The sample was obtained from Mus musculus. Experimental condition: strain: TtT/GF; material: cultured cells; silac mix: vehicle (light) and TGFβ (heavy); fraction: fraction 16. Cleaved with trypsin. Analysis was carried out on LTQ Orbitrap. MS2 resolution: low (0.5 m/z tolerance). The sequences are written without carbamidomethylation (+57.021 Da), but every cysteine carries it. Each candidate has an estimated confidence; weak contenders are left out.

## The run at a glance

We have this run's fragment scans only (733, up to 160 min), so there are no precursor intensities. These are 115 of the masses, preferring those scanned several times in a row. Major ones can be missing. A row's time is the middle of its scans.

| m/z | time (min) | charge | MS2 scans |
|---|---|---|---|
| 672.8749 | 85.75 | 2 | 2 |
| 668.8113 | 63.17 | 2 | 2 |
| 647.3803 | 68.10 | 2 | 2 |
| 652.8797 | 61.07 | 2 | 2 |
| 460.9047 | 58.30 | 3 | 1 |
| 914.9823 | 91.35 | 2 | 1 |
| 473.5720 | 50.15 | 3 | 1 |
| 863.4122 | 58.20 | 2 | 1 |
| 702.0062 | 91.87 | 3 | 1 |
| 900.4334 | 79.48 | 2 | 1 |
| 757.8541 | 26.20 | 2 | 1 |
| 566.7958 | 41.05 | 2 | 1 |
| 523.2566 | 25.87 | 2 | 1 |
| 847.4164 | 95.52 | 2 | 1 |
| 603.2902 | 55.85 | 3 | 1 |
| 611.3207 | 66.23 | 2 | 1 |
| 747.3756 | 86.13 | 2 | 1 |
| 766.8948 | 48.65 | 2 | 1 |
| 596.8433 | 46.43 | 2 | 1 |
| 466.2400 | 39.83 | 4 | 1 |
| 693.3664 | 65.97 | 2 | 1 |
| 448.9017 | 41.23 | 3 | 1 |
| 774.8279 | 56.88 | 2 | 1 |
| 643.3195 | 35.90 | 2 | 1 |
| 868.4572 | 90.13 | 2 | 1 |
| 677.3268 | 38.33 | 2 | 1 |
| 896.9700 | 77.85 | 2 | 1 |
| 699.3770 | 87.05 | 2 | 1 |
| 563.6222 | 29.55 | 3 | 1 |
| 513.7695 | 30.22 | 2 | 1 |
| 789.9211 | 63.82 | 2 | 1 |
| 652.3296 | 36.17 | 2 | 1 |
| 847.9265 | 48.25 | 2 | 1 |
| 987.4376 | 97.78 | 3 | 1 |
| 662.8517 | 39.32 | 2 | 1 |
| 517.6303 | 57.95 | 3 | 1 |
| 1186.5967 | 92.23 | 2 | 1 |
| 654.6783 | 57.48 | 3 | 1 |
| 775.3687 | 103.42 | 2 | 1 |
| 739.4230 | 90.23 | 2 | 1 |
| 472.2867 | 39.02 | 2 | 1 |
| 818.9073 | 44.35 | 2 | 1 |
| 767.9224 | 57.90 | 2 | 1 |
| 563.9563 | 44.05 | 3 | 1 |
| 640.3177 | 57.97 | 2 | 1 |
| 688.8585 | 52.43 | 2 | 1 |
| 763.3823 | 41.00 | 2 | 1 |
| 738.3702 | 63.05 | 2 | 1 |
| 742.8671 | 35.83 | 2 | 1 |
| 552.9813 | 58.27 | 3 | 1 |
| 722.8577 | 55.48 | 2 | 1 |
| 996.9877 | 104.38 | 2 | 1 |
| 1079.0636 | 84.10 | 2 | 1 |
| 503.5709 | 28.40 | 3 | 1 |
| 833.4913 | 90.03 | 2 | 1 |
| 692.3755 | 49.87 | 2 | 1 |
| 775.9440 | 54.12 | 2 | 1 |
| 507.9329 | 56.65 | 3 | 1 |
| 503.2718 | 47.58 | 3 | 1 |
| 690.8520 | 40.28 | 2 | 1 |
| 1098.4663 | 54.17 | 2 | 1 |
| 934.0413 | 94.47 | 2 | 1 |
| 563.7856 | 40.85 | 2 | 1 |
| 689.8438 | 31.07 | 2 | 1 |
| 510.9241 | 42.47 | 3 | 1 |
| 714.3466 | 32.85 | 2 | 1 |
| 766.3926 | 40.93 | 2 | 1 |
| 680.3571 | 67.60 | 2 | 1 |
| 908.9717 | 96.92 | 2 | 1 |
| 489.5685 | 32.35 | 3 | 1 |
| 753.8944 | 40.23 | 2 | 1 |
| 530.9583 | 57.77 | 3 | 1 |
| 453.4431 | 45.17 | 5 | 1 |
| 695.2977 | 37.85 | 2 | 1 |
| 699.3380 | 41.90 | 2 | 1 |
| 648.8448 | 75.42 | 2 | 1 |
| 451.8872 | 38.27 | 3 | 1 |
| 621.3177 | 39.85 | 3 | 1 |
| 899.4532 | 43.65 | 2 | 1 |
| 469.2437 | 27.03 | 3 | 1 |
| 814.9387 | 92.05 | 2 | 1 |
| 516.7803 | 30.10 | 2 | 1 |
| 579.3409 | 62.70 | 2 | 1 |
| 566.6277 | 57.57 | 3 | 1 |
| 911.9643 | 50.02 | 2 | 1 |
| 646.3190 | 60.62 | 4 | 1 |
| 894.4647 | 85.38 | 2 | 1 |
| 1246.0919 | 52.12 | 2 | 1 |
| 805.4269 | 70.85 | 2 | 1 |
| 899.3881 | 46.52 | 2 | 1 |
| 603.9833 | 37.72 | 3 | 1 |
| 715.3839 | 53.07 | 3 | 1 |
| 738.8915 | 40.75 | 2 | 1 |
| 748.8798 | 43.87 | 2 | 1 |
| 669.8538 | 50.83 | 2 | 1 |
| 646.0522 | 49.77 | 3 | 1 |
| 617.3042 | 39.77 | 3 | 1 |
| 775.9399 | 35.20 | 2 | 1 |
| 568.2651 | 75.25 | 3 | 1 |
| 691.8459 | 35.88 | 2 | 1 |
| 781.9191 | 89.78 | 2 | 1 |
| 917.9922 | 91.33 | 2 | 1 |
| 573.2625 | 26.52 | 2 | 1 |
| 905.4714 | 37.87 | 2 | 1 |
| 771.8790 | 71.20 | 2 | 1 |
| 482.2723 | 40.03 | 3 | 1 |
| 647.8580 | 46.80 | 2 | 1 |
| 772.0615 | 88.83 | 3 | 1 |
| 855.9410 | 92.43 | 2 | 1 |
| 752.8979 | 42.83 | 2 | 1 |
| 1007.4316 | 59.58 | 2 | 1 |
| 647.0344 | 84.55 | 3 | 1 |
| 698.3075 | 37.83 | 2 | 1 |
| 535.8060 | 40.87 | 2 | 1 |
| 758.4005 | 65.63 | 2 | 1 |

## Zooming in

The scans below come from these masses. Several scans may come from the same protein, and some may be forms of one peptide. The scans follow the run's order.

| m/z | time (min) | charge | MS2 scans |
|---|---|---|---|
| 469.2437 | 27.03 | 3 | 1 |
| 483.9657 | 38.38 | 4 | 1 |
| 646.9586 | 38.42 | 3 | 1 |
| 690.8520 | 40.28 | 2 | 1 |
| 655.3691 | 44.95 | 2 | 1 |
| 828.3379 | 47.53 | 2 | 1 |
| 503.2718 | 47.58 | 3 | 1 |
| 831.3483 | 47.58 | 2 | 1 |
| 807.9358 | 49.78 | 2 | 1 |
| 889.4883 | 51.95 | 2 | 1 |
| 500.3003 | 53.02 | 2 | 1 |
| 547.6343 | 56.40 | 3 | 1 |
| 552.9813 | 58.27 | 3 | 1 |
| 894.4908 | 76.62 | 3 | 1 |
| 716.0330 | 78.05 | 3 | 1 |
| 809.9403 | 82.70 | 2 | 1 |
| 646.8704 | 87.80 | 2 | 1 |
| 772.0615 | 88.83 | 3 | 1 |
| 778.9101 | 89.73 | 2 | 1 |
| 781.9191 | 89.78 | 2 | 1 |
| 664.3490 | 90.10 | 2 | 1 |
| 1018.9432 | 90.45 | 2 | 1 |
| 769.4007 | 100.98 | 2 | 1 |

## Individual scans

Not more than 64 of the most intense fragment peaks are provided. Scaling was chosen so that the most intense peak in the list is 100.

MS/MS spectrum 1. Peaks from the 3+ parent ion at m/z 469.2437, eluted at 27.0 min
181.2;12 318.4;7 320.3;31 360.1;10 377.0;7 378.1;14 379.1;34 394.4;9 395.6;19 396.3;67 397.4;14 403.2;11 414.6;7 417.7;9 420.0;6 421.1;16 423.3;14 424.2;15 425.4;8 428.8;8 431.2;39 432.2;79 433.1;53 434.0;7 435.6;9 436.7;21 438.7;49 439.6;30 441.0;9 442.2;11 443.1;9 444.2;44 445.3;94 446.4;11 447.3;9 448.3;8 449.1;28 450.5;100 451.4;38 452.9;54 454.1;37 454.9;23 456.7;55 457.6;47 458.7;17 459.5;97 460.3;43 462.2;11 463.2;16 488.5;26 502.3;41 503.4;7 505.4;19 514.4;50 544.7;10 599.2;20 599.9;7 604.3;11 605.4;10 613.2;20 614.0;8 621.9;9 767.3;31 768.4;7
Matched peaks: 181.2 = y1, 320.3 = y5++, 378.1 = y6++, 379.1 = b3, 431.2 = y3, 452.9 = b7++, 463.2 = prec-H2O+++, 488.5 = b8++, 502.3 = y4, 503.4 = y4 M+1, 514.4 = y8++, 544.7 = b9++, 613.2 = b10++ or y10-H2O++, 767.3 = b6, 768.4 = b6 M+1
Candidate: R[Label:13C(6)]TDLCDHALHR[Label:13C(6)] - 99%

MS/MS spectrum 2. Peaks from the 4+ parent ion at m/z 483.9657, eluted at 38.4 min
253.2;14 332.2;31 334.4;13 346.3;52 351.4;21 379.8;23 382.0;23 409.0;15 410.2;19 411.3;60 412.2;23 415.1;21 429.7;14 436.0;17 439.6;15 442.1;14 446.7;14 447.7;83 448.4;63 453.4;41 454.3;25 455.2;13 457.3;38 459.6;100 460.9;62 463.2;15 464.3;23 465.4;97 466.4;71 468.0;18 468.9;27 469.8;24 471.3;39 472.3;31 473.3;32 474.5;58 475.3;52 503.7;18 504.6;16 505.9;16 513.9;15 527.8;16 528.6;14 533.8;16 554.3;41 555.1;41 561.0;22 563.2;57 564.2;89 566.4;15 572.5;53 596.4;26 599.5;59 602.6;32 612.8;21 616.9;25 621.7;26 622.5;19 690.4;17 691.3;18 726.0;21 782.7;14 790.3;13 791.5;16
Matched peaks: 346.3 = b6++, 379.8 = y6++, 460.9 = y11+++, 464.3 = b8++, 503.7 = y8++, 554.3 = b5, 564.2 = y4, 572.5 = y9++, 599.5 = y15+++, 616.9 = b11++, 621.7 = y10++, 690.4 = y11++, 691.3 = b6, 726.0 = y12++, 790.3 = b7, 791.5 = y13++
Candidate: HDVMAHVHTFGHCCPK - 99%

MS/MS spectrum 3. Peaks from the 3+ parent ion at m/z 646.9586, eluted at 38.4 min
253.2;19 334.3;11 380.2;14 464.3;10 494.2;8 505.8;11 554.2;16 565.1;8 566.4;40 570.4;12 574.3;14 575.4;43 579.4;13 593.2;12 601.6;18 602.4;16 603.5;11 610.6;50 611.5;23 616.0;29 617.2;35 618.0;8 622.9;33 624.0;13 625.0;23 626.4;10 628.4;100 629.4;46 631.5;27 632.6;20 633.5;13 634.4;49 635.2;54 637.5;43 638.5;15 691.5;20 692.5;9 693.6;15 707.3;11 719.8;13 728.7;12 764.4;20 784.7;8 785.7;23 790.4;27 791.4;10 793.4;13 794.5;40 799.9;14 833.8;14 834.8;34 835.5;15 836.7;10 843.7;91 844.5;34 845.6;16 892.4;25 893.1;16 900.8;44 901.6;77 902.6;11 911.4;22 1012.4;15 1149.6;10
Compared with scan 2, this peptide measures about 6.02 Da heavier. Recurring here: that scan's b5, b6, b7, b8++ and b11++. Moved by the same mass, divided by the ion's charge: that scan's y4 to 570.4, y9++ to 575.4, y10++ to 625.0, y11++ to 693.6, y13++ to 794.5.
Matched peaks: 253.2 = b2, 334.3 = b3-H2O, 464.3 = b8++, 505.8 = b9-H2O++, 554.2 = b5, 570.4 = y4, 575.4 = y9++, 579.4 = b10-H2O++, 601.6 = y15+++, 617.2 = b11++, 625.0 = y10++, 691.5 = b6, 692.5 = b6 M+1, 693.6 = y11++, 707.3 = y5, 764.4 = y6, 790.4 = b7, 791.4 = b7 M+1, 794.5 = y13++, 843.7 = y14++, 901.6 = y15++, 911.4 = y7, 1012.4 = y8, 1149.6 = y9
Candidate: HDVMAHVHTFGHCCPK[Label:13C(6)] - 99%

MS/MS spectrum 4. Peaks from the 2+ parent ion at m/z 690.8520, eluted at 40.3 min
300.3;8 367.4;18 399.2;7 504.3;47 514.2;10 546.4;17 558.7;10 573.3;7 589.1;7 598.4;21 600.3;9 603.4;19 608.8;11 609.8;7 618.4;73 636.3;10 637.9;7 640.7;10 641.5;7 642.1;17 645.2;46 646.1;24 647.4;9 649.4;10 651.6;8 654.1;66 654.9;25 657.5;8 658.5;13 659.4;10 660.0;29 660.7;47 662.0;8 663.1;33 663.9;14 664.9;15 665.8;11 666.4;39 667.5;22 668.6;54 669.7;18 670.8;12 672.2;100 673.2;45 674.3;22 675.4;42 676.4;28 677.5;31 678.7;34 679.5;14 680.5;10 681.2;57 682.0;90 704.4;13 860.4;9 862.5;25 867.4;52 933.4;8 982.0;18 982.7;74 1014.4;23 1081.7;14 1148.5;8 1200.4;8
Matched peaks: 300.3 = b3, 367.4 = y3, 399.2 = b4, 504.3 = y4, 514.2 = b5, 598.4 = y10++, 603.4 = y5, 677.5 = b6, 682.0 = prec-H2O++, 704.4 = y6, 860.4 = b8-NH3, 867.4 = y7, 982.7 = y8, 1014.4 = b9, 1081.7 = y9, 1200.4 = b11
Candidate: ANNVDYTVHSVR[Label:13C(6)] - 99%

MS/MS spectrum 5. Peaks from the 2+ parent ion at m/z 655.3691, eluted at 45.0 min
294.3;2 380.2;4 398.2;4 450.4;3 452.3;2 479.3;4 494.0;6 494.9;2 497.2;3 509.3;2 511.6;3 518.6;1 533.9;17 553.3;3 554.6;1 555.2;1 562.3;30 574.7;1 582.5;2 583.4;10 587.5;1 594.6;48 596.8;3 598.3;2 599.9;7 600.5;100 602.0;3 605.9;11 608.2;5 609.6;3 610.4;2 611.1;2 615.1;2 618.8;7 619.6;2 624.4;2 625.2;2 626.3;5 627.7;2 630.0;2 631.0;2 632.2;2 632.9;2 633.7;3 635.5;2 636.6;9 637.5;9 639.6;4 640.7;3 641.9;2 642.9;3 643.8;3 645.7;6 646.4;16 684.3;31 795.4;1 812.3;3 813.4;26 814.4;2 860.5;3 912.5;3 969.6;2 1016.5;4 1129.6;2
Matched peaks: 380.2 = b5-H2O, 398.2 = b5, 450.4 = y4, 479.3 = b6-H2O, 497.2 = b6, 533.9 = y10++, 562.3 = y11++, 605.9 = y12++, 608.2 = b7-H2O, 626.3 = b7, 646.4 = prec-H2O++, 684.3 = y6, 813.4 = y7, 814.4 = y7 M+1, 860.5 = b9, 912.5 = y8, 1016.5 = b11, 1129.6 = b12
Candidate: VSGPGVEPHGVLR[Label:13C(6)] - 99%

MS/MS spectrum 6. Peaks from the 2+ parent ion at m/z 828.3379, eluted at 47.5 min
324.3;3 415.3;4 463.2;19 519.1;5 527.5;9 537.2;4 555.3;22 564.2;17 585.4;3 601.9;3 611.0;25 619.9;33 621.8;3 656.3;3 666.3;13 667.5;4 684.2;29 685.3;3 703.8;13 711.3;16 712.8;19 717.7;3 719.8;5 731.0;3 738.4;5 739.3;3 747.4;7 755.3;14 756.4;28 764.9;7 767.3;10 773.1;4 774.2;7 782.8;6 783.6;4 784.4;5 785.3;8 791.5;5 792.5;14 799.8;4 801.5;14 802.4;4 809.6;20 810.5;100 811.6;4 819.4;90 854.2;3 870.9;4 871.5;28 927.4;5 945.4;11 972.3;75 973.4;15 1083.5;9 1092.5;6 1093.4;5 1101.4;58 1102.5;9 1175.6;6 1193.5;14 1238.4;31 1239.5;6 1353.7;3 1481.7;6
Matched peaks: 463.2 = y3, 537.2 = b5-H2O, 555.3 = b5, 564.2 = y4, 611.0 = y9-H2O++, 619.9 = y9++, 656.3 = a6, 666.3 = b6-H2O, 667.5 = b6-H2O M+1, 684.2 = b6, 685.3 = b6 M+1, 703.8 = y10-H2O++, 711.3 = y5, 712.8 = y10++, 756.4 = y11++, 767.3 = b7-H2O, 785.3 = b7, 799.8 = y12++, 819.4 = prec-H2O++, 854.2 = y6-NH3, 871.5 = y6, 927.4 = b8-H2O, 945.4 = b8, 972.3 = y7, 973.4 = y7 M+1, 1083.5 = y8-H2O, 1101.4 = y8, 1102.5 = y8 M+1, 1175.6 = b10-H2O, 1193.5 = b10, 1238.4 = y9, 1239.5 = y9 M+1
Candidate: GSSWHETCFTCQR - 99%

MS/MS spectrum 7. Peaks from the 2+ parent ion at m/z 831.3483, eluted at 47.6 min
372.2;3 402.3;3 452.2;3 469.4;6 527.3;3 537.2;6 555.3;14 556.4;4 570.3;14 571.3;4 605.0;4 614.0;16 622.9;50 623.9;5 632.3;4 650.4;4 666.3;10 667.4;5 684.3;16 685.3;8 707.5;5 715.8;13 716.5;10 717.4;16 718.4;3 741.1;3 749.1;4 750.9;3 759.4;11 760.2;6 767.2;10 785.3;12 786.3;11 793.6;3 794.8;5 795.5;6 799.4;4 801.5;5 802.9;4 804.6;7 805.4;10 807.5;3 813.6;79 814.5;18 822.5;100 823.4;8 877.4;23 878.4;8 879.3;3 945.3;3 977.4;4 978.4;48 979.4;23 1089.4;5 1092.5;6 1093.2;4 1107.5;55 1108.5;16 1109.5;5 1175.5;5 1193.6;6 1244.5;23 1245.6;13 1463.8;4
Relative to scan 6, this peptide measures about 6.02 Da heavier. Shared peaks include scan 6's b5, b6, b7, b8 and b10. Moved by the same mass: scan 6's y3 to 469.4, y4 to 570.3, y5 to 717.4, y6 to 877.4, y7 to 978.4.
Matched peaks: 452.2 = y3-NH3, 469.4 = y3, 527.3 = a5, 537.2 = b5-H2O, 555.3 = b5, 556.4 = b5 M+1, 570.3 = y4, 571.3 = y4 M+1, 614.0 = y9-H2O++, 622.9 = y9++, 666.3 = b6-H2O, 667.4 = b6-H2O M+1, 684.3 = b6, 685.3 = b6 M+1, 715.8 = y10++, 717.4 = y5, 718.4 = y5 M+1, 759.4 = y11++, 767.2 = b7-H2O, 785.3 = b7, 802.9 = y12++, 822.5 = prec-H2O++, 877.4 = y6, 878.4 = y6 M+1, 945.3 = b8, 978.4 = y7, 979.4 = y7 M+1, 1089.4 = y8-H2O, 1092.5 = b9, 1107.5 = y8, 1108.5 = y8 M+1, 1175.5 = b10-H2O, 1193.6 = b10, 1244.5 = y9, 1245.6 = y9 M+1
Candidate: GSSWHETCFTCQR[Label:13C(6)] - 99%

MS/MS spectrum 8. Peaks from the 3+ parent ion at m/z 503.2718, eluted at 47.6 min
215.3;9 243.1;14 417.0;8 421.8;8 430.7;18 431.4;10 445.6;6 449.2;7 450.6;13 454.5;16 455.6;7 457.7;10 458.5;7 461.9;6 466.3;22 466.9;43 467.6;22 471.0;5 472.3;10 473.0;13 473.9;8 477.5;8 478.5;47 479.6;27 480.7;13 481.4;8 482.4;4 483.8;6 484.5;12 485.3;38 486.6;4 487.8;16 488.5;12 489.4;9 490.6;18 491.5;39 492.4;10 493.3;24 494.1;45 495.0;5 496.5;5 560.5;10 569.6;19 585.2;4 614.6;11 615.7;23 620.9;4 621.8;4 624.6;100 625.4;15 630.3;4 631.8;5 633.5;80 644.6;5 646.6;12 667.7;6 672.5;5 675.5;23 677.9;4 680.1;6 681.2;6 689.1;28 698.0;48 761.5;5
Matched peaks: 243.1 = b2-H2O, 478.5 = y7++, 624.6 = y9++, 698.0 = y10++
Candidate: LM[Oxidation]YER[Label:13C(6)]ELEQLR[Label:13C(6)] - 40%; another sequence or form - 60%

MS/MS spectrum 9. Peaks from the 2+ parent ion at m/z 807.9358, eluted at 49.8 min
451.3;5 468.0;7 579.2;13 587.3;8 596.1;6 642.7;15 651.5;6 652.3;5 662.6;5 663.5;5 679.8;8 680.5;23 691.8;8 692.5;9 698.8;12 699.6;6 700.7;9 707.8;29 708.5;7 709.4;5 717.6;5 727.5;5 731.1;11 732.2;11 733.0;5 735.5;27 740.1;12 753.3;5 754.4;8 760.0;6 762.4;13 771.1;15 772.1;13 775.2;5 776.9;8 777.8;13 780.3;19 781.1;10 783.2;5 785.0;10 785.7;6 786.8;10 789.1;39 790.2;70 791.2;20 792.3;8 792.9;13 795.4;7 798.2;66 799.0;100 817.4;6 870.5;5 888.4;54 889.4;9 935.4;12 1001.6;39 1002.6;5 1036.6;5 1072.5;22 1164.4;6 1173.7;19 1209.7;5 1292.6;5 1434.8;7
Matched peaks: 451.3 = y4, 579.2 = y5, 587.3 = y11++, 596.1 = b6-H2O, 651.5 = y12++, 680.5 = y6, 698.8 = y13-H2O++, 707.8 = y13++, 727.5 = b7, 780.3 = b8-H2O, 781.1 = b8-H2O M+1, 799.0 = prec-H2O++, 817.4 = y7, 870.5 = y8-H2O, 888.4 = y8, 889.4 = y8 M+1, 935.4 = b9, 1001.6 = y9, 1002.6 = y9 M+1, 1036.6 = b10, 1072.5 = y10, 1164.4 = b11, 1173.7 = y11, 1292.6 = b12, 1434.8 = b14
Candidate: AELQTALAHTQQAAR[Label:13C(6)] - 99%

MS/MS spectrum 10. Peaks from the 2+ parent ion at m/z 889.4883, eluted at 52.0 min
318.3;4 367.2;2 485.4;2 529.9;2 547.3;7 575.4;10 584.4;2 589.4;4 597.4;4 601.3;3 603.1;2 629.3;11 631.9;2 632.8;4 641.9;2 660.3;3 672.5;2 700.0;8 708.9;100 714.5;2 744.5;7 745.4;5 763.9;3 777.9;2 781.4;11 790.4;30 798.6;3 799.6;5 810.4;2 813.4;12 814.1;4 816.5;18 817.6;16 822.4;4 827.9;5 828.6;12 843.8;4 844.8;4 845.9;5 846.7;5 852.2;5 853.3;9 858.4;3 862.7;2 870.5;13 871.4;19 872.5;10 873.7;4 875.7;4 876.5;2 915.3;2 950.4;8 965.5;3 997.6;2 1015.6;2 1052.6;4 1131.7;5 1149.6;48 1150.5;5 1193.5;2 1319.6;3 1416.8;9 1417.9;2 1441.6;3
Matched peaks: 575.4 = y10++, 601.3 = a6, 629.3 = b6, 631.9 = y11++, 660.3 = y12++, 708.9 = y13++, 781.4 = y14-H2O++, 790.4 = y14++, 810.4 = y7-H2O, 813.4 = b8, 828.6 = y7, 950.4 = b9, 965.5 = y8, 1052.6 = y9, 1149.6 = y10, 1150.5 = y10 M+1, 1319.6 = y12, 1416.8 = y13, 1417.9 = y13 M+1, 1441.6 = b13
Candidate: VVYPGLPSHPQHELAK[Label:13C(6)] - 99%

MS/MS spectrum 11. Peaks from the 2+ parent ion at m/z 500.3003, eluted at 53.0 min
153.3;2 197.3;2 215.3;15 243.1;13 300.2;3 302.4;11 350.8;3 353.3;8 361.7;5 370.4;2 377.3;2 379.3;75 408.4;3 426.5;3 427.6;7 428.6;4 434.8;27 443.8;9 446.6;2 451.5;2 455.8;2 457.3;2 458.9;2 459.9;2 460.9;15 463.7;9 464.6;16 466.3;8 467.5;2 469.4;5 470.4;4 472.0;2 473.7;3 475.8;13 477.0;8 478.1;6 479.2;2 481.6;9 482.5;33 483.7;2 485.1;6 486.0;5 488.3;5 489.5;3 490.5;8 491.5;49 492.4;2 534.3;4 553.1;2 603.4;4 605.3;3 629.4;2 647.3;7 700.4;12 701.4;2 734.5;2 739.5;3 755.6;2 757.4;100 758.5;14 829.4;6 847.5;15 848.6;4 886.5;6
Matched peaks: 243.1 = b2, 300.2 = b3, 302.4 = y5++, 350.8 = y6++, 353.3 = y3, 379.3 = y7++, 434.8 = y8-H2O++, 443.8 = y8++, 466.3 = y4, 491.5 = prec-H2O++, 534.3 = b5, 603.4 = y5, 647.3 = b6, 700.4 = y6, 701.4 = y6 M+1, 734.5 = b7, 739.5 = y7-H2O, 757.4 = y7, 758.5 = y7 M+1, 829.4 = b8-H2O, 847.5 = b8, 848.6 = b8 M+1, 886.5 = y8
Candidate: LEGPHLSLK[Label:13C(6)] - 99%

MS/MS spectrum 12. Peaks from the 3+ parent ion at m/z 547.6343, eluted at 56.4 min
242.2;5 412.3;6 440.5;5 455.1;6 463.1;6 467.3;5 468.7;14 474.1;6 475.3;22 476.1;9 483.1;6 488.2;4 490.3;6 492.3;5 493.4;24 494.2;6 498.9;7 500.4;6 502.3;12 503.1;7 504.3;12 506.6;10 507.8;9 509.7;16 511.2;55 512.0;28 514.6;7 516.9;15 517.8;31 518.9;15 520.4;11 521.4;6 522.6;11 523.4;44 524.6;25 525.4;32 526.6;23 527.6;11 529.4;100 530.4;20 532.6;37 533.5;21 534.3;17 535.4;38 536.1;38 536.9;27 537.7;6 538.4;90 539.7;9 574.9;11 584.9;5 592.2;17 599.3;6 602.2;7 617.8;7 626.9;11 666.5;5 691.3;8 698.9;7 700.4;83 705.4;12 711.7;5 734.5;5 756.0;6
Matched peaks: 242.2 = b2, 468.7 = b8++, 475.3 = y5-H2O, 476.1 = y5-H2O M+1, 493.4 = y5, 494.2 = y5 M+1, 525.4 = b9++, 574.9 = b10++, 592.2 = y6, 626.9 = y12++, 700.4 = y13++, 705.4 = y7
Candidate: LQM[Oxidation]EAPHIIVGTPGR[Label:13C(6)] - 98%

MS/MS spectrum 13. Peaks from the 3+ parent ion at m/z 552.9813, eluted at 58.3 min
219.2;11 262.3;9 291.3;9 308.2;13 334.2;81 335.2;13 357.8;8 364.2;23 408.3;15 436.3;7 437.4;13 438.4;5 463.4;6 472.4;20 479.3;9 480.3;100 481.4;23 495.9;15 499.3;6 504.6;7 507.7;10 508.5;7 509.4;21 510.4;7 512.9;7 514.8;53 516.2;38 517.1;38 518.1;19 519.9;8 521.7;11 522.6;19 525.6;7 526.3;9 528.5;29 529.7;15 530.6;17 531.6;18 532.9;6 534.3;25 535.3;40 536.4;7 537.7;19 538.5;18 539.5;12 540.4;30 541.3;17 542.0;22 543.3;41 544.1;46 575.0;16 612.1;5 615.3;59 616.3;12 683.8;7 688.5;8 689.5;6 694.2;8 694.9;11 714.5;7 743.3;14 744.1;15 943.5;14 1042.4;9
Matched peaks: 472.4 = b9++, 495.9 = y13+++, 512.9 = b10-H2O++, 514.8 = y14+++, 521.7 = b10++, 615.3 = y5, 616.3 = y5 M+1, 714.5 = y6, 743.3 = y13++, 943.5 = b9, 1042.4 = b10
Candidate: DGPPHQVLVVPLHSR[Label:13C(6)] - 75%; another sequence or form - 25%

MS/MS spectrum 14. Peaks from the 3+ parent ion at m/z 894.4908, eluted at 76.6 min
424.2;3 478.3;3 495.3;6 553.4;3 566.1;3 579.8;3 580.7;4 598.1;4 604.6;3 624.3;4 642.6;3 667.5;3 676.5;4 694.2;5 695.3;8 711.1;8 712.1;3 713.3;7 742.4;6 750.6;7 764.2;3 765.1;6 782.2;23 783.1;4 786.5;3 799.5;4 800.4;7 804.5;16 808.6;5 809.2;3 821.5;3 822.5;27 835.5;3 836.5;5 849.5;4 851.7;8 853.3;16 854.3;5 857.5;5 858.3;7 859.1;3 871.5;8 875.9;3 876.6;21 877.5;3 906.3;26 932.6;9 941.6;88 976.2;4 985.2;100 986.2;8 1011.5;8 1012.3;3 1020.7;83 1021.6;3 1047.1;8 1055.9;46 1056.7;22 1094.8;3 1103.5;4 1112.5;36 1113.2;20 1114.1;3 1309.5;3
Matched peaks: 424.2 = y4, 624.3 = b7-H2O, 676.5 = y13++, 713.3 = b8, 800.4 = b9, 835.5 = y9, 853.3 = b10-H2O, 854.3 = b10-H2O M+1, 857.5 = y16++, 871.5 = b10, 906.3 = y17++, 932.6 = y10, 941.6 = y18++, 985.2 = y19++, 1011.5 = y20-H2O++, 1020.7 = y20++, 1055.9 = y21++, 1094.8 = y11, 1112.5 = y22++
Candidate: GAESILAASAPPQHQER[Label:13C(6)]PGAVAIGSVR[Label:13C(6)] - 98%

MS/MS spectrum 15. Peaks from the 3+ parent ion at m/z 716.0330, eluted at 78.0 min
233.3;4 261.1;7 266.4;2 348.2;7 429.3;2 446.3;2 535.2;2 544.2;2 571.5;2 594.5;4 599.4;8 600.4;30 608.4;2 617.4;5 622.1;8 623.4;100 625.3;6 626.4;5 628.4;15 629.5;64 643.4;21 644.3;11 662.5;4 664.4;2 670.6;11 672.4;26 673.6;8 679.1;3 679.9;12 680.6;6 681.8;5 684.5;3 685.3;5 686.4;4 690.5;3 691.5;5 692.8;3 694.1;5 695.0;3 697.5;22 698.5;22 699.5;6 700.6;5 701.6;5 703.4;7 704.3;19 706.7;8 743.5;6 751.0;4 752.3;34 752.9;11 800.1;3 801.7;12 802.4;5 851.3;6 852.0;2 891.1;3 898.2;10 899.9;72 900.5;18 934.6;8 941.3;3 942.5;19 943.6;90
Matched peaks: 233.3 = a2, 261.1 = b2, 348.2 = b3, 600.4 = y15+++, 623.4 = b11++ or y16-H2O+++, 629.5 = y16+++, 643.4 = b6, 644.3 = b6 M+1, 752.3 = y12++, 801.7 = y6 or y13++, 899.9 = y15++, 900.5 = y7, 943.6 = y16++
Candidate: FLSPVVPNYDNVHPNYHK[Label:13C(6)] - 99%

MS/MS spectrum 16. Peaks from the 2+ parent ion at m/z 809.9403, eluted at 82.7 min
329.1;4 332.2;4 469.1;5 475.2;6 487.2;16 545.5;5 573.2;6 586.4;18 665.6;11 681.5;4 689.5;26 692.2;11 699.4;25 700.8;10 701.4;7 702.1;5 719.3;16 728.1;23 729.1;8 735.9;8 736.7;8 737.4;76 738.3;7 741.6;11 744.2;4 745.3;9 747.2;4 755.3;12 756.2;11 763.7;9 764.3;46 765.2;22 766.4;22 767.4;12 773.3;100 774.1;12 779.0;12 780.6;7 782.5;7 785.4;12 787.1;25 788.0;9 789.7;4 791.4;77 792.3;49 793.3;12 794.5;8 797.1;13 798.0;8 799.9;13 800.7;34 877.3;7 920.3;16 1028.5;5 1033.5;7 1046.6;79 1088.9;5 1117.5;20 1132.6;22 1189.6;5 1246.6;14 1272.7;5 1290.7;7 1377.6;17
Matched peaks: 329.1 = y3, 469.1 = y5-H2O, 475.2 = y9++, 487.2 = y5, 573.2 = b5, 586.4 = y6, 681.5 = y7-H2O, 689.5 = y13++, 699.4 = y7, 800.7 = prec-H2O++, 920.3 = b8, 1028.5 = y10-H2O, 1033.5 = b9, 1046.6 = y10, 1117.5 = y11, 1132.6 = b10, 1189.6 = b11, 1246.6 = y12, 1272.7 = b12-H2O, 1290.7 = b12, 1377.6 = y13
Candidate: LQMEAPHIIVGTPGR - 99%

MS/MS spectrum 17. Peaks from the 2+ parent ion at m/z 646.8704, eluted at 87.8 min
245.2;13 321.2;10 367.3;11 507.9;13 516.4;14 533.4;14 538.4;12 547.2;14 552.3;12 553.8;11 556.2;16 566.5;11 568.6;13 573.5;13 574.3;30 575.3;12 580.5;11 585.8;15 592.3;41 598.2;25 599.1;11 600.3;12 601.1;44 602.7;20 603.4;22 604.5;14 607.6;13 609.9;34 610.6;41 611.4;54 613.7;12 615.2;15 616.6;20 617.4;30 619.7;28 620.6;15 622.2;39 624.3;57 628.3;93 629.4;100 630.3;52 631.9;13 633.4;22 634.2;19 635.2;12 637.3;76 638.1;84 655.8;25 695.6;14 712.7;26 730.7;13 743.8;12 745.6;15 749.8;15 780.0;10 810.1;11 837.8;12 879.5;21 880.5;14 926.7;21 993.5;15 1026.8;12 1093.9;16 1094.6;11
Matched peaks: 367.3 = y3, 533.4 = b5-H2O, 611.4 = y10++, 629.4 = y5, 630.3 = y5 M+1, 638.1 = prec-H2O++, 879.5 = y7, 880.5 = y7 M+1, 926.7 = b8
Candidate: AQTLHLFDTLK[Label:13C(6)] - 90%

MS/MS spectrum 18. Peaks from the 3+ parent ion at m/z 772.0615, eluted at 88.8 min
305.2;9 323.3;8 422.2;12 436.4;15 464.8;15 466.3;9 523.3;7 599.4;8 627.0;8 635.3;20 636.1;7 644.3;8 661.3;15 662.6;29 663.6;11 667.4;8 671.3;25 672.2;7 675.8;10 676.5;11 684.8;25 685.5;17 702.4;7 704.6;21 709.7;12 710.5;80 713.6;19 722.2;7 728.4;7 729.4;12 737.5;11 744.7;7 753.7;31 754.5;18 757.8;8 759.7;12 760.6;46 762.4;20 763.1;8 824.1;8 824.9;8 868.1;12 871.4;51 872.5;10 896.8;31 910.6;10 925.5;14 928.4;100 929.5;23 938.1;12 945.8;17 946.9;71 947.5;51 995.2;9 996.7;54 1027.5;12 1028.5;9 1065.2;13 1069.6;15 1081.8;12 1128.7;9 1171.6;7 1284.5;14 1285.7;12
Matched peaks: 323.3 = b3, 422.2 = b4, 436.4 = y9++, 464.8 = y10++, 523.3 = b5, 635.3 = b12-H2O++, 644.3 = b12++ or y7-NH3, 661.3 = y7, 667.4 = b7, 702.4 = y14++, 710.5 = y21+++, 713.6 = b14-H2O++, 722.2 = b14++, 824.9 = y16++, 868.1 = y17++, 871.4 = y9, 872.5 = y9 M+1, 896.8 = y18++, 928.4 = y10, 929.5 = y10 M+1, 938.1 = y19-H2O++, 946.9 = y19++, 996.7 = y20++, 1027.5 = y11, 1028.5 = y11 M+1, 1065.2 = y21++, 1081.8 = b22++, 1128.7 = y12
Candidate: GQHVTGSPFQFTVGPLGEGGAHK[Label:13C(6)] - 99%

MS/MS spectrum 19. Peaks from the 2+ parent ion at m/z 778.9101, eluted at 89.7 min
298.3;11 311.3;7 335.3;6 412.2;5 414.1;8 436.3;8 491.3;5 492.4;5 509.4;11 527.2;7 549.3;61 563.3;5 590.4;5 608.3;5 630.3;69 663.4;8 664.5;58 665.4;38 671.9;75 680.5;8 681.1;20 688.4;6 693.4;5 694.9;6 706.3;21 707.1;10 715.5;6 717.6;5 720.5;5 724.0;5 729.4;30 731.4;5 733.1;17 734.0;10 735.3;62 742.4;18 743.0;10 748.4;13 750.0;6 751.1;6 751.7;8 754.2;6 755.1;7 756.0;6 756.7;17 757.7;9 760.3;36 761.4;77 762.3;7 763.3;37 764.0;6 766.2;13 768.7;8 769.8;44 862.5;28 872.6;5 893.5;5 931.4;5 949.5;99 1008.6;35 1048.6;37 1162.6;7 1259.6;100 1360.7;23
Matched peaks: 298.3 = b3, 335.3 = y2, 436.3 = y3, 491.3 = b5-H2O, 492.4 = b5-NH3, 509.4 = b5, 549.3 = y4, 590.4 = b6-H2O, 608.3 = b6, 630.3 = y11++, 664.5 = y5, 681.1 = y12++, 729.4 = y13++, 763.3 = y6, 769.8 = prec-H2O++, 862.5 = y7, 893.5 = b9, 949.5 = y8, 1008.6 = b10, 1048.6 = y9, 1162.6 = y10, 1259.6 = y11, 1360.7 = y12
Candidate: VPTPNVSVVDLTCR - 99%

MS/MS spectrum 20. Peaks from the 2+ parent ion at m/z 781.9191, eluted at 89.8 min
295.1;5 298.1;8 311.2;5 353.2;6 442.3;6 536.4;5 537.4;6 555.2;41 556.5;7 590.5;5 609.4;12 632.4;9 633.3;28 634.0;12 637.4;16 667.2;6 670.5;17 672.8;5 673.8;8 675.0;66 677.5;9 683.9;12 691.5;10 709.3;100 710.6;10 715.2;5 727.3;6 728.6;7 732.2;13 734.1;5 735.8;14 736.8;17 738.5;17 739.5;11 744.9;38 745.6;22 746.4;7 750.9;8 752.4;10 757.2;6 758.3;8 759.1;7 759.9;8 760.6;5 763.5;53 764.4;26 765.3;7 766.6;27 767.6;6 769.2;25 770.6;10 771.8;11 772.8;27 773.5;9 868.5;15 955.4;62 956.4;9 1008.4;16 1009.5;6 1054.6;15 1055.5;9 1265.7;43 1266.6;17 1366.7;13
Compared with scan 19, this peptide measures about 6.02 Da heavier. Shared peaks include that scan's b3 and b10. Shifted by that mass: scan 19's y3 to 442.3, y4 to 555.2, y5 to 670.5, y6 to 769.2, y7 to 868.5.
Matched peaks: 298.1 = b3, 442.3 = y3, 537.4 = y4-H2O, 555.2 = y4, 590.5 = b6-H2O, 633.3 = y11++, 670.5 = y5, 675.0 = y12-H2O++, 677.5 = b7-H2O, 683.9 = y12++, 752.4 = y6-NH3, 769.2 = y6, 772.8 = prec-H2O++, 868.5 = y7, 955.4 = y8, 956.4 = y8 M+1, 1008.4 = b10, 1009.5 = b10 M+1, 1054.6 = y9, 1055.5 = y9 M+1, 1265.7 = y11, 1266.6 = y11 M+1, 1366.7 = y12
Candidate: VPTPNVSVVDLTCR[Label:13C(6)] - 99%

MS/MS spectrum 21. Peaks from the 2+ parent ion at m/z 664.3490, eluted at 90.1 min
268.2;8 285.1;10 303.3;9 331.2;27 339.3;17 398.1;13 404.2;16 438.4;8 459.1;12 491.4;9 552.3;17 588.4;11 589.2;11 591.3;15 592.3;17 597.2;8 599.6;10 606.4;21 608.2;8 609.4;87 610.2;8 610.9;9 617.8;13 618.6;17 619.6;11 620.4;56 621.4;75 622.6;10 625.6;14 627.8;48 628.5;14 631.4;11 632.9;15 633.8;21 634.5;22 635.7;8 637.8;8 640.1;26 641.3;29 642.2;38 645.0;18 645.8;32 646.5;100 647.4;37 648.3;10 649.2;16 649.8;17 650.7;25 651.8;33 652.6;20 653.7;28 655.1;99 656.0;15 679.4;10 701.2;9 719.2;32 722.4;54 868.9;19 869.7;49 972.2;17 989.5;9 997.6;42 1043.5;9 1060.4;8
Matched peaks: 268.2 = y2, 303.3 = a3, 331.2 = b3, 339.3 = y3, 438.4 = y4, 459.1 = b4, 552.3 = y5, 588.4 = b5-H2O, 591.3 = y6-H2O, 592.3 = y6-NH3, 606.4 = b5, 609.4 = y6, 610.2 = y6 M+1, 655.1 = prec-H2O++, 719.2 = b6, 722.4 = y7, 869.7 = y8, 989.5 = b9, 997.6 = y9, 1043.5 = b10-NH3, 1060.4 = b10
Candidate: CGLQFLGNVASR[Label:13C(6)] - 99%

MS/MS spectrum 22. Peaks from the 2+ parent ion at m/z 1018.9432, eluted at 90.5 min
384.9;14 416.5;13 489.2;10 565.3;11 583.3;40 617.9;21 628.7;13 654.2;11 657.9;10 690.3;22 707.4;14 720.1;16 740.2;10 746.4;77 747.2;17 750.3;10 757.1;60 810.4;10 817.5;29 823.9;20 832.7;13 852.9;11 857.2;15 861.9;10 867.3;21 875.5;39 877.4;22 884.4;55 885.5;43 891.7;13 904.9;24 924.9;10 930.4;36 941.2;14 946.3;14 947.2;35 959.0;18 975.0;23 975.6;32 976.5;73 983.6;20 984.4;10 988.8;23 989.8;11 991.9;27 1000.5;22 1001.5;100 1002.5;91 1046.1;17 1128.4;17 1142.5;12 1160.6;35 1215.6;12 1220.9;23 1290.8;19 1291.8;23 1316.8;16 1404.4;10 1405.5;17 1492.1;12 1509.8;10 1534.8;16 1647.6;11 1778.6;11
Matched peaks: 565.3 = y5-H2O, 583.3 = y5, 746.4 = y6, 817.5 = y7, 823.9 = y14++, 877.4 = b7, 930.4 = y8, 1142.5 = y10-H2O, 1160.6 = y10
Candidate: MQMLEDEDDLAYAETEK[Label:13C(6)] - 99%

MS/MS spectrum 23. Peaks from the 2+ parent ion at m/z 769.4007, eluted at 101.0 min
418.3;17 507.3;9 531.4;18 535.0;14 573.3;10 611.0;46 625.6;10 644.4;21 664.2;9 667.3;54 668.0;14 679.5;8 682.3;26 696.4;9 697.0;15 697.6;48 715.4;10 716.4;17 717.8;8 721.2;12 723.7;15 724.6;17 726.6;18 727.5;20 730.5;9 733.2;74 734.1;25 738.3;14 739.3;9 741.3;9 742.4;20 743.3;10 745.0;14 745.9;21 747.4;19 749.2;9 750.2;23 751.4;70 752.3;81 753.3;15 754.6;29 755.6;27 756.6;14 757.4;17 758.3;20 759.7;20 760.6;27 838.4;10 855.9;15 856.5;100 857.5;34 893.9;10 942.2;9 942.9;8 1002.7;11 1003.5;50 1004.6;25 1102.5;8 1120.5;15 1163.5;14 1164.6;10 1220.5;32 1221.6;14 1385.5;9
Matched peaks: 418.3 = y4, 507.3 = a5, 531.4 = y5, 611.0 = y11++, 644.4 = y6, 667.3 = y12++, 682.3 = b6, 760.6 = prec-H2O++, 856.5 = y8, 857.5 = y8 M+1, 1003.5 = y9, 1004.6 = y9 M+1, 1102.5 = b10-H2O, 1120.5 = b10, 1163.5 = y10, 1164.6 = y10 M+1, 1220.5 = y11, 1221.6 = y11 M+1
Candidate: GFLGCFPDIIGAHK[Label:13C(6)] - 99%

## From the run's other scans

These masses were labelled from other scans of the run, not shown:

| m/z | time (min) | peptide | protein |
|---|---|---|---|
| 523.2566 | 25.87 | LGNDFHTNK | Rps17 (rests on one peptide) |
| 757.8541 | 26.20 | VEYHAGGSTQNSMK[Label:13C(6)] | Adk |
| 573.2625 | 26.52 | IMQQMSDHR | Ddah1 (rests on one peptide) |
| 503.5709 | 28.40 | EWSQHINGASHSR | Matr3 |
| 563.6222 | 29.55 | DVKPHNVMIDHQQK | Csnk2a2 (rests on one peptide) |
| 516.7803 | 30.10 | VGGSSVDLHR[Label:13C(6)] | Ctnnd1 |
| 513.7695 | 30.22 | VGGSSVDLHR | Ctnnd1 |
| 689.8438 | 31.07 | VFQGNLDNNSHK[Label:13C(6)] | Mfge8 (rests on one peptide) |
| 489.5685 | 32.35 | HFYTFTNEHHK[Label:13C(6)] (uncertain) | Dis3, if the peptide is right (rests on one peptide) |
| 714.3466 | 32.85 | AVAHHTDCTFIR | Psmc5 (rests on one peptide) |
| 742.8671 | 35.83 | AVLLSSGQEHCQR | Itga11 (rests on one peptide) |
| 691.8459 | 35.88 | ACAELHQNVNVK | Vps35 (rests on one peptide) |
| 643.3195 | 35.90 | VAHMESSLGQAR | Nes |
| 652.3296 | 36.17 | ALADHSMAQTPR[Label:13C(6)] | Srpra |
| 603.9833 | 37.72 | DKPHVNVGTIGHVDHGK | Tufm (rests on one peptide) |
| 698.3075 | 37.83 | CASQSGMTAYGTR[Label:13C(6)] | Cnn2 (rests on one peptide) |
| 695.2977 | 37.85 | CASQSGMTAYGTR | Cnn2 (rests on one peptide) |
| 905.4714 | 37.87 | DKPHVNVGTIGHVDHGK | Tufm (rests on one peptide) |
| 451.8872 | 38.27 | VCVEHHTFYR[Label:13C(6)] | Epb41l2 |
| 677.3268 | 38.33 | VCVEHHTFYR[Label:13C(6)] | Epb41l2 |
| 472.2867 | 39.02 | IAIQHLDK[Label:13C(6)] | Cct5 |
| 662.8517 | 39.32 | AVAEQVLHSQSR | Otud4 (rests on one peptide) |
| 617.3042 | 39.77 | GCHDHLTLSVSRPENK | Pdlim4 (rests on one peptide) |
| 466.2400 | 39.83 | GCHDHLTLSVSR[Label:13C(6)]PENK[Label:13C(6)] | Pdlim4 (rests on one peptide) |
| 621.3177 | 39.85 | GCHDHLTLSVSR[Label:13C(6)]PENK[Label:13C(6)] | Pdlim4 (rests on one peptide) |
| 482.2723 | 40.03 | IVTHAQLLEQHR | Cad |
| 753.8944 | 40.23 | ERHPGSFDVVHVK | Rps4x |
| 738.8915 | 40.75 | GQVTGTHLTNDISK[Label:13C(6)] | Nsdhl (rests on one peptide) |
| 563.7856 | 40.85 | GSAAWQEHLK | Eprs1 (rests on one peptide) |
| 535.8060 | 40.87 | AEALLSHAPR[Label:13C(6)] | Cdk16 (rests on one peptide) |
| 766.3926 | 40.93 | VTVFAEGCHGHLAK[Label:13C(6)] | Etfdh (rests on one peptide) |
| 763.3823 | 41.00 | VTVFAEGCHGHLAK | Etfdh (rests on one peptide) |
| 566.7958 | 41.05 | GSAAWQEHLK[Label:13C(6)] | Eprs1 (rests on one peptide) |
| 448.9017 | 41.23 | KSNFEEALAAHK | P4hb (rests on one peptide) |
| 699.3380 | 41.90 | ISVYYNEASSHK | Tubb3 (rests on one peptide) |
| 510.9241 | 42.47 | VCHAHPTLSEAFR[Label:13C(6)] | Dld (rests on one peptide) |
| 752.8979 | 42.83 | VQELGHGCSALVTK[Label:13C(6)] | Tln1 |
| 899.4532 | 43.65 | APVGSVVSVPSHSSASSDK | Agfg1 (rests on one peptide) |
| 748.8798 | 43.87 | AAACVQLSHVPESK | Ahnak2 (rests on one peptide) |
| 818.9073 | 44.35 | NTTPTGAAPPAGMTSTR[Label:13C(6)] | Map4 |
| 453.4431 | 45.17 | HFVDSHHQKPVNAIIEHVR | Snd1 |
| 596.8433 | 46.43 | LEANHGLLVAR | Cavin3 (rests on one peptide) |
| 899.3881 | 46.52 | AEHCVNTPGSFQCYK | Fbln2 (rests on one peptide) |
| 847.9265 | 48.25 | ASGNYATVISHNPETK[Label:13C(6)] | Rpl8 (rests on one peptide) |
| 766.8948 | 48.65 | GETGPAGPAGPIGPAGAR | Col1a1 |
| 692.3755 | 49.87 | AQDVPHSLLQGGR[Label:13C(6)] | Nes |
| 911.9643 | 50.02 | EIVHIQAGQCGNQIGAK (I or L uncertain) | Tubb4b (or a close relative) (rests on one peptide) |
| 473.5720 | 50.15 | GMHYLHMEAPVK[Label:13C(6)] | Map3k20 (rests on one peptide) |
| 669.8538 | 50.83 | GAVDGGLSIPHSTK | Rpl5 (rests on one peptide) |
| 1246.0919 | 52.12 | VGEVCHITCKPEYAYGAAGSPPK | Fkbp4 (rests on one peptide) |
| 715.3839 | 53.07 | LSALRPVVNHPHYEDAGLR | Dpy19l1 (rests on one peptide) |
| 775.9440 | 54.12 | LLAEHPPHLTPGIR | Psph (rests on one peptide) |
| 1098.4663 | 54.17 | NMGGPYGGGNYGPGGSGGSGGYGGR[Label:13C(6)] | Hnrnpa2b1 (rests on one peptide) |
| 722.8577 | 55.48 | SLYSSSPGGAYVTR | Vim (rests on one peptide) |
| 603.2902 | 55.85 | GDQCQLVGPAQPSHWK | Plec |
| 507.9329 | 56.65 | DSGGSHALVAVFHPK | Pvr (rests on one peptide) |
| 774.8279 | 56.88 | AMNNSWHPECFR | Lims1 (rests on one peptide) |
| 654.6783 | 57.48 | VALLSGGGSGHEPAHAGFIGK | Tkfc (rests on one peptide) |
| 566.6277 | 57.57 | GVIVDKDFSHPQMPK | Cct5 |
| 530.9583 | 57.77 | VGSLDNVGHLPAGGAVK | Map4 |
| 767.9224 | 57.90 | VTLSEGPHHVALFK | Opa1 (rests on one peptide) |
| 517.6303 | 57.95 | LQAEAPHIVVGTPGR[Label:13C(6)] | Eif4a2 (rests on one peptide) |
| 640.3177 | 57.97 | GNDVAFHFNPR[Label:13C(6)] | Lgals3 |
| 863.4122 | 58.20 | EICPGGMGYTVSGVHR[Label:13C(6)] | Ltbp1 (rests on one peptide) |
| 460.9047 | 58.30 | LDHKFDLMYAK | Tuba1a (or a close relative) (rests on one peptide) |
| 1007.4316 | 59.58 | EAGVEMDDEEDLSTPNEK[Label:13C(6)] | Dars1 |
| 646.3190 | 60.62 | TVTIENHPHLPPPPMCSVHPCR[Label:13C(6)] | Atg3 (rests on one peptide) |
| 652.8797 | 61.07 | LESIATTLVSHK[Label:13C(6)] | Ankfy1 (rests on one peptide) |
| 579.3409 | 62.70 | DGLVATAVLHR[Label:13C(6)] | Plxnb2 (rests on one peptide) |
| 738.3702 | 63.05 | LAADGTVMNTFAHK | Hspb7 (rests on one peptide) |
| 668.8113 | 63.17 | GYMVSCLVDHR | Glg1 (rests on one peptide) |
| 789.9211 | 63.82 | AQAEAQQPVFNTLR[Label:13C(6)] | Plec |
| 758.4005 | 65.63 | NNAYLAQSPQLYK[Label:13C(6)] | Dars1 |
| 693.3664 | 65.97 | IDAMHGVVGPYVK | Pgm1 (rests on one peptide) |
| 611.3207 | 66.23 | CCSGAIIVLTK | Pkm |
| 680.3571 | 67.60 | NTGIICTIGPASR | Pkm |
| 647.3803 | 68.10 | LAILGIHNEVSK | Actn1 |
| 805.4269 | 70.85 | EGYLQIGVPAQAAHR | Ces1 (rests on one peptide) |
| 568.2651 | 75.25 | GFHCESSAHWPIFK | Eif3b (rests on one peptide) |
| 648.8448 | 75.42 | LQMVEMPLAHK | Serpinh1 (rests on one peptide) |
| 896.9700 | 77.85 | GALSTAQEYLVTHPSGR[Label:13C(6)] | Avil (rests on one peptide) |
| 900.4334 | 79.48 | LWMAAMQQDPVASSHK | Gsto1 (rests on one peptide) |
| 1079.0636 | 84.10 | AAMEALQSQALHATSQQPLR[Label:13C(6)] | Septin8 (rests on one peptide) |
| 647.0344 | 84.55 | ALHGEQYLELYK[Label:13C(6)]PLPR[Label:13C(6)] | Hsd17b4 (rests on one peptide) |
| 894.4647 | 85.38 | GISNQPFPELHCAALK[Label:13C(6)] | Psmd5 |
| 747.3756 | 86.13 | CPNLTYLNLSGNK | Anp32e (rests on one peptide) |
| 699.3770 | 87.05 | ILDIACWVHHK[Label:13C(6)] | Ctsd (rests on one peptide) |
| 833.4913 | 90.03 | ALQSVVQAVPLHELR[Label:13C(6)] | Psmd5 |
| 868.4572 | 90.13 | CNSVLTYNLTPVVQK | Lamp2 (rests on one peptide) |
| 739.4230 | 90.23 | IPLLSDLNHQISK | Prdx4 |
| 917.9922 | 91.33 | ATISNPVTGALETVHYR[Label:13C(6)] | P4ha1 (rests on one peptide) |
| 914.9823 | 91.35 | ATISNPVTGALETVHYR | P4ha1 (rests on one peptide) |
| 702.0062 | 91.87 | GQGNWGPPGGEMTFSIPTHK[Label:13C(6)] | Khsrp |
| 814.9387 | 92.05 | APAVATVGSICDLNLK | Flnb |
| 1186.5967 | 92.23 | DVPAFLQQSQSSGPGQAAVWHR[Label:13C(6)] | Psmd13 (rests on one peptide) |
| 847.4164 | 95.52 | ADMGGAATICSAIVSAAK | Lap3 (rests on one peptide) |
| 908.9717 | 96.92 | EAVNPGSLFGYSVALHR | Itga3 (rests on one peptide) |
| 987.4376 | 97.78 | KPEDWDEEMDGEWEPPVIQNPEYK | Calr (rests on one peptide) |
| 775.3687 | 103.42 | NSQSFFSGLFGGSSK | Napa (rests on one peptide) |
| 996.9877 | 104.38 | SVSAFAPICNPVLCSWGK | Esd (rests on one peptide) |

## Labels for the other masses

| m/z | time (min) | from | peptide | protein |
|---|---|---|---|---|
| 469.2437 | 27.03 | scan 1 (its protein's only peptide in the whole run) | R[Label:13C(6)]TDLCDHALHR[Label:13C(6)] | Cnpy2 (rests on one peptide) |
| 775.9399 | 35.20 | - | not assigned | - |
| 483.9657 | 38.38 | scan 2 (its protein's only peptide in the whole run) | HDVMAHVHTFGHCCPK | Adsl (rests on one peptide) |
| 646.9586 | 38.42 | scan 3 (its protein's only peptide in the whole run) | HDVMAHVHTFGHCCPK[Label:13C(6)] | Adsl (rests on one peptide) |
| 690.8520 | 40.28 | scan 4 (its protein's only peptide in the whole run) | ANNVDYTVHSVR[Label:13C(6)] | Tpp2 (rests on one peptide) |
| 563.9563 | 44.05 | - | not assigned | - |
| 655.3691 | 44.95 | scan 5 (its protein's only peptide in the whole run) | VSGPGVEPHGVLR[Label:13C(6)] | Flnc (rests on one peptide) |
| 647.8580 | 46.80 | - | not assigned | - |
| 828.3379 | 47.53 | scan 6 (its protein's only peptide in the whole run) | GSSWHETCFTCQR | Fhl2 (rests on one peptide) |
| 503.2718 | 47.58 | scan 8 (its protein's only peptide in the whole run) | LM[Oxidation]YER[Label:13C(6)]ELEQLR[Label:13C(6)] (only a guess) | Kif13a, if the peptide is right (rests on one peptide) |
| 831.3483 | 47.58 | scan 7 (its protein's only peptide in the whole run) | GSSWHETCFTCQR[Label:13C(6)] | Fhl2 (rests on one peptide) |
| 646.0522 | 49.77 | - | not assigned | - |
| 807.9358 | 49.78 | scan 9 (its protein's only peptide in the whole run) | AELQTALAHTQQAAR[Label:13C(6)] | Golga2 (rests on one peptide) |
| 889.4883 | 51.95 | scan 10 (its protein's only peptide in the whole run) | VVYPGLPSHPQHELAK[Label:13C(6)] | Cth (rests on one peptide) |
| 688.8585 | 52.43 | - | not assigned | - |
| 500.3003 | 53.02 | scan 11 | LEGPHLSLK[Label:13C(6)] | Ahnak |
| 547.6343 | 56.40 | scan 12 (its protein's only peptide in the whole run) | LQM[Oxidation]EAPHIIVGTPGR[Label:13C(6)] | Eif4a1 (rests on one peptide) |
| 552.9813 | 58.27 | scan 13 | DGPPHQVLVVPLHSR[Label:13C(6)] (uncertain) | Tsr1, if the peptide is right |
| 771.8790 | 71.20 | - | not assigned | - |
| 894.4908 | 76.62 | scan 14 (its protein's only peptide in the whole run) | GAESILAASAPPQHQER[Label:13C(6)]PGAVAIGSVR[Label:13C(6)] | Atxn2l (rests on one peptide) |
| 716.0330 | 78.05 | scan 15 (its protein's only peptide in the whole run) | FLSPVVPNYDNVHPNYHK[Label:13C(6)] | Eif3l (rests on one peptide) |
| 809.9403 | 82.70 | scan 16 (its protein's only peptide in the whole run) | LQMEAPHIIVGTPGR | Eif4a1 (rests on one peptide) |
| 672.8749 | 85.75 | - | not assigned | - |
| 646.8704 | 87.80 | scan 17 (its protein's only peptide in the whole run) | AQTLHLFDTLK[Label:13C(6)] | Nbas (rests on one peptide) |
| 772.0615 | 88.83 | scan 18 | GQHVTGSPFQFTVGPLGEGGAHK[Label:13C(6)] | Flnb |
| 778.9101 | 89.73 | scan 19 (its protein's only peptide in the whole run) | VPTPNVSVVDLTCR | Gapdh (or a close relative) (rests on one peptide) |
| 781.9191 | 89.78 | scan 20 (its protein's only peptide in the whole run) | VPTPNVSVVDLTCR[Label:13C(6)] | Gapdh (or a close relative) (rests on one peptide) |
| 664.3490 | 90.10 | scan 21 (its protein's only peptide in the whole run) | CGLQFLGNVASR[Label:13C(6)] | Atxn10 (rests on one peptide) |
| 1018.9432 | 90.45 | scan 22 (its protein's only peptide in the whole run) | MQMLEDEDDLAYAETEK[Label:13C(6)] | Dync1h1 (rests on one peptide) |
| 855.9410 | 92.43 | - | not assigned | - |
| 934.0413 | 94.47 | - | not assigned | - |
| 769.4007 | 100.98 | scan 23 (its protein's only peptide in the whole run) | GFLGCFPDIIGAHK[Label:13C(6)] | Snx9 (rests on one peptide) |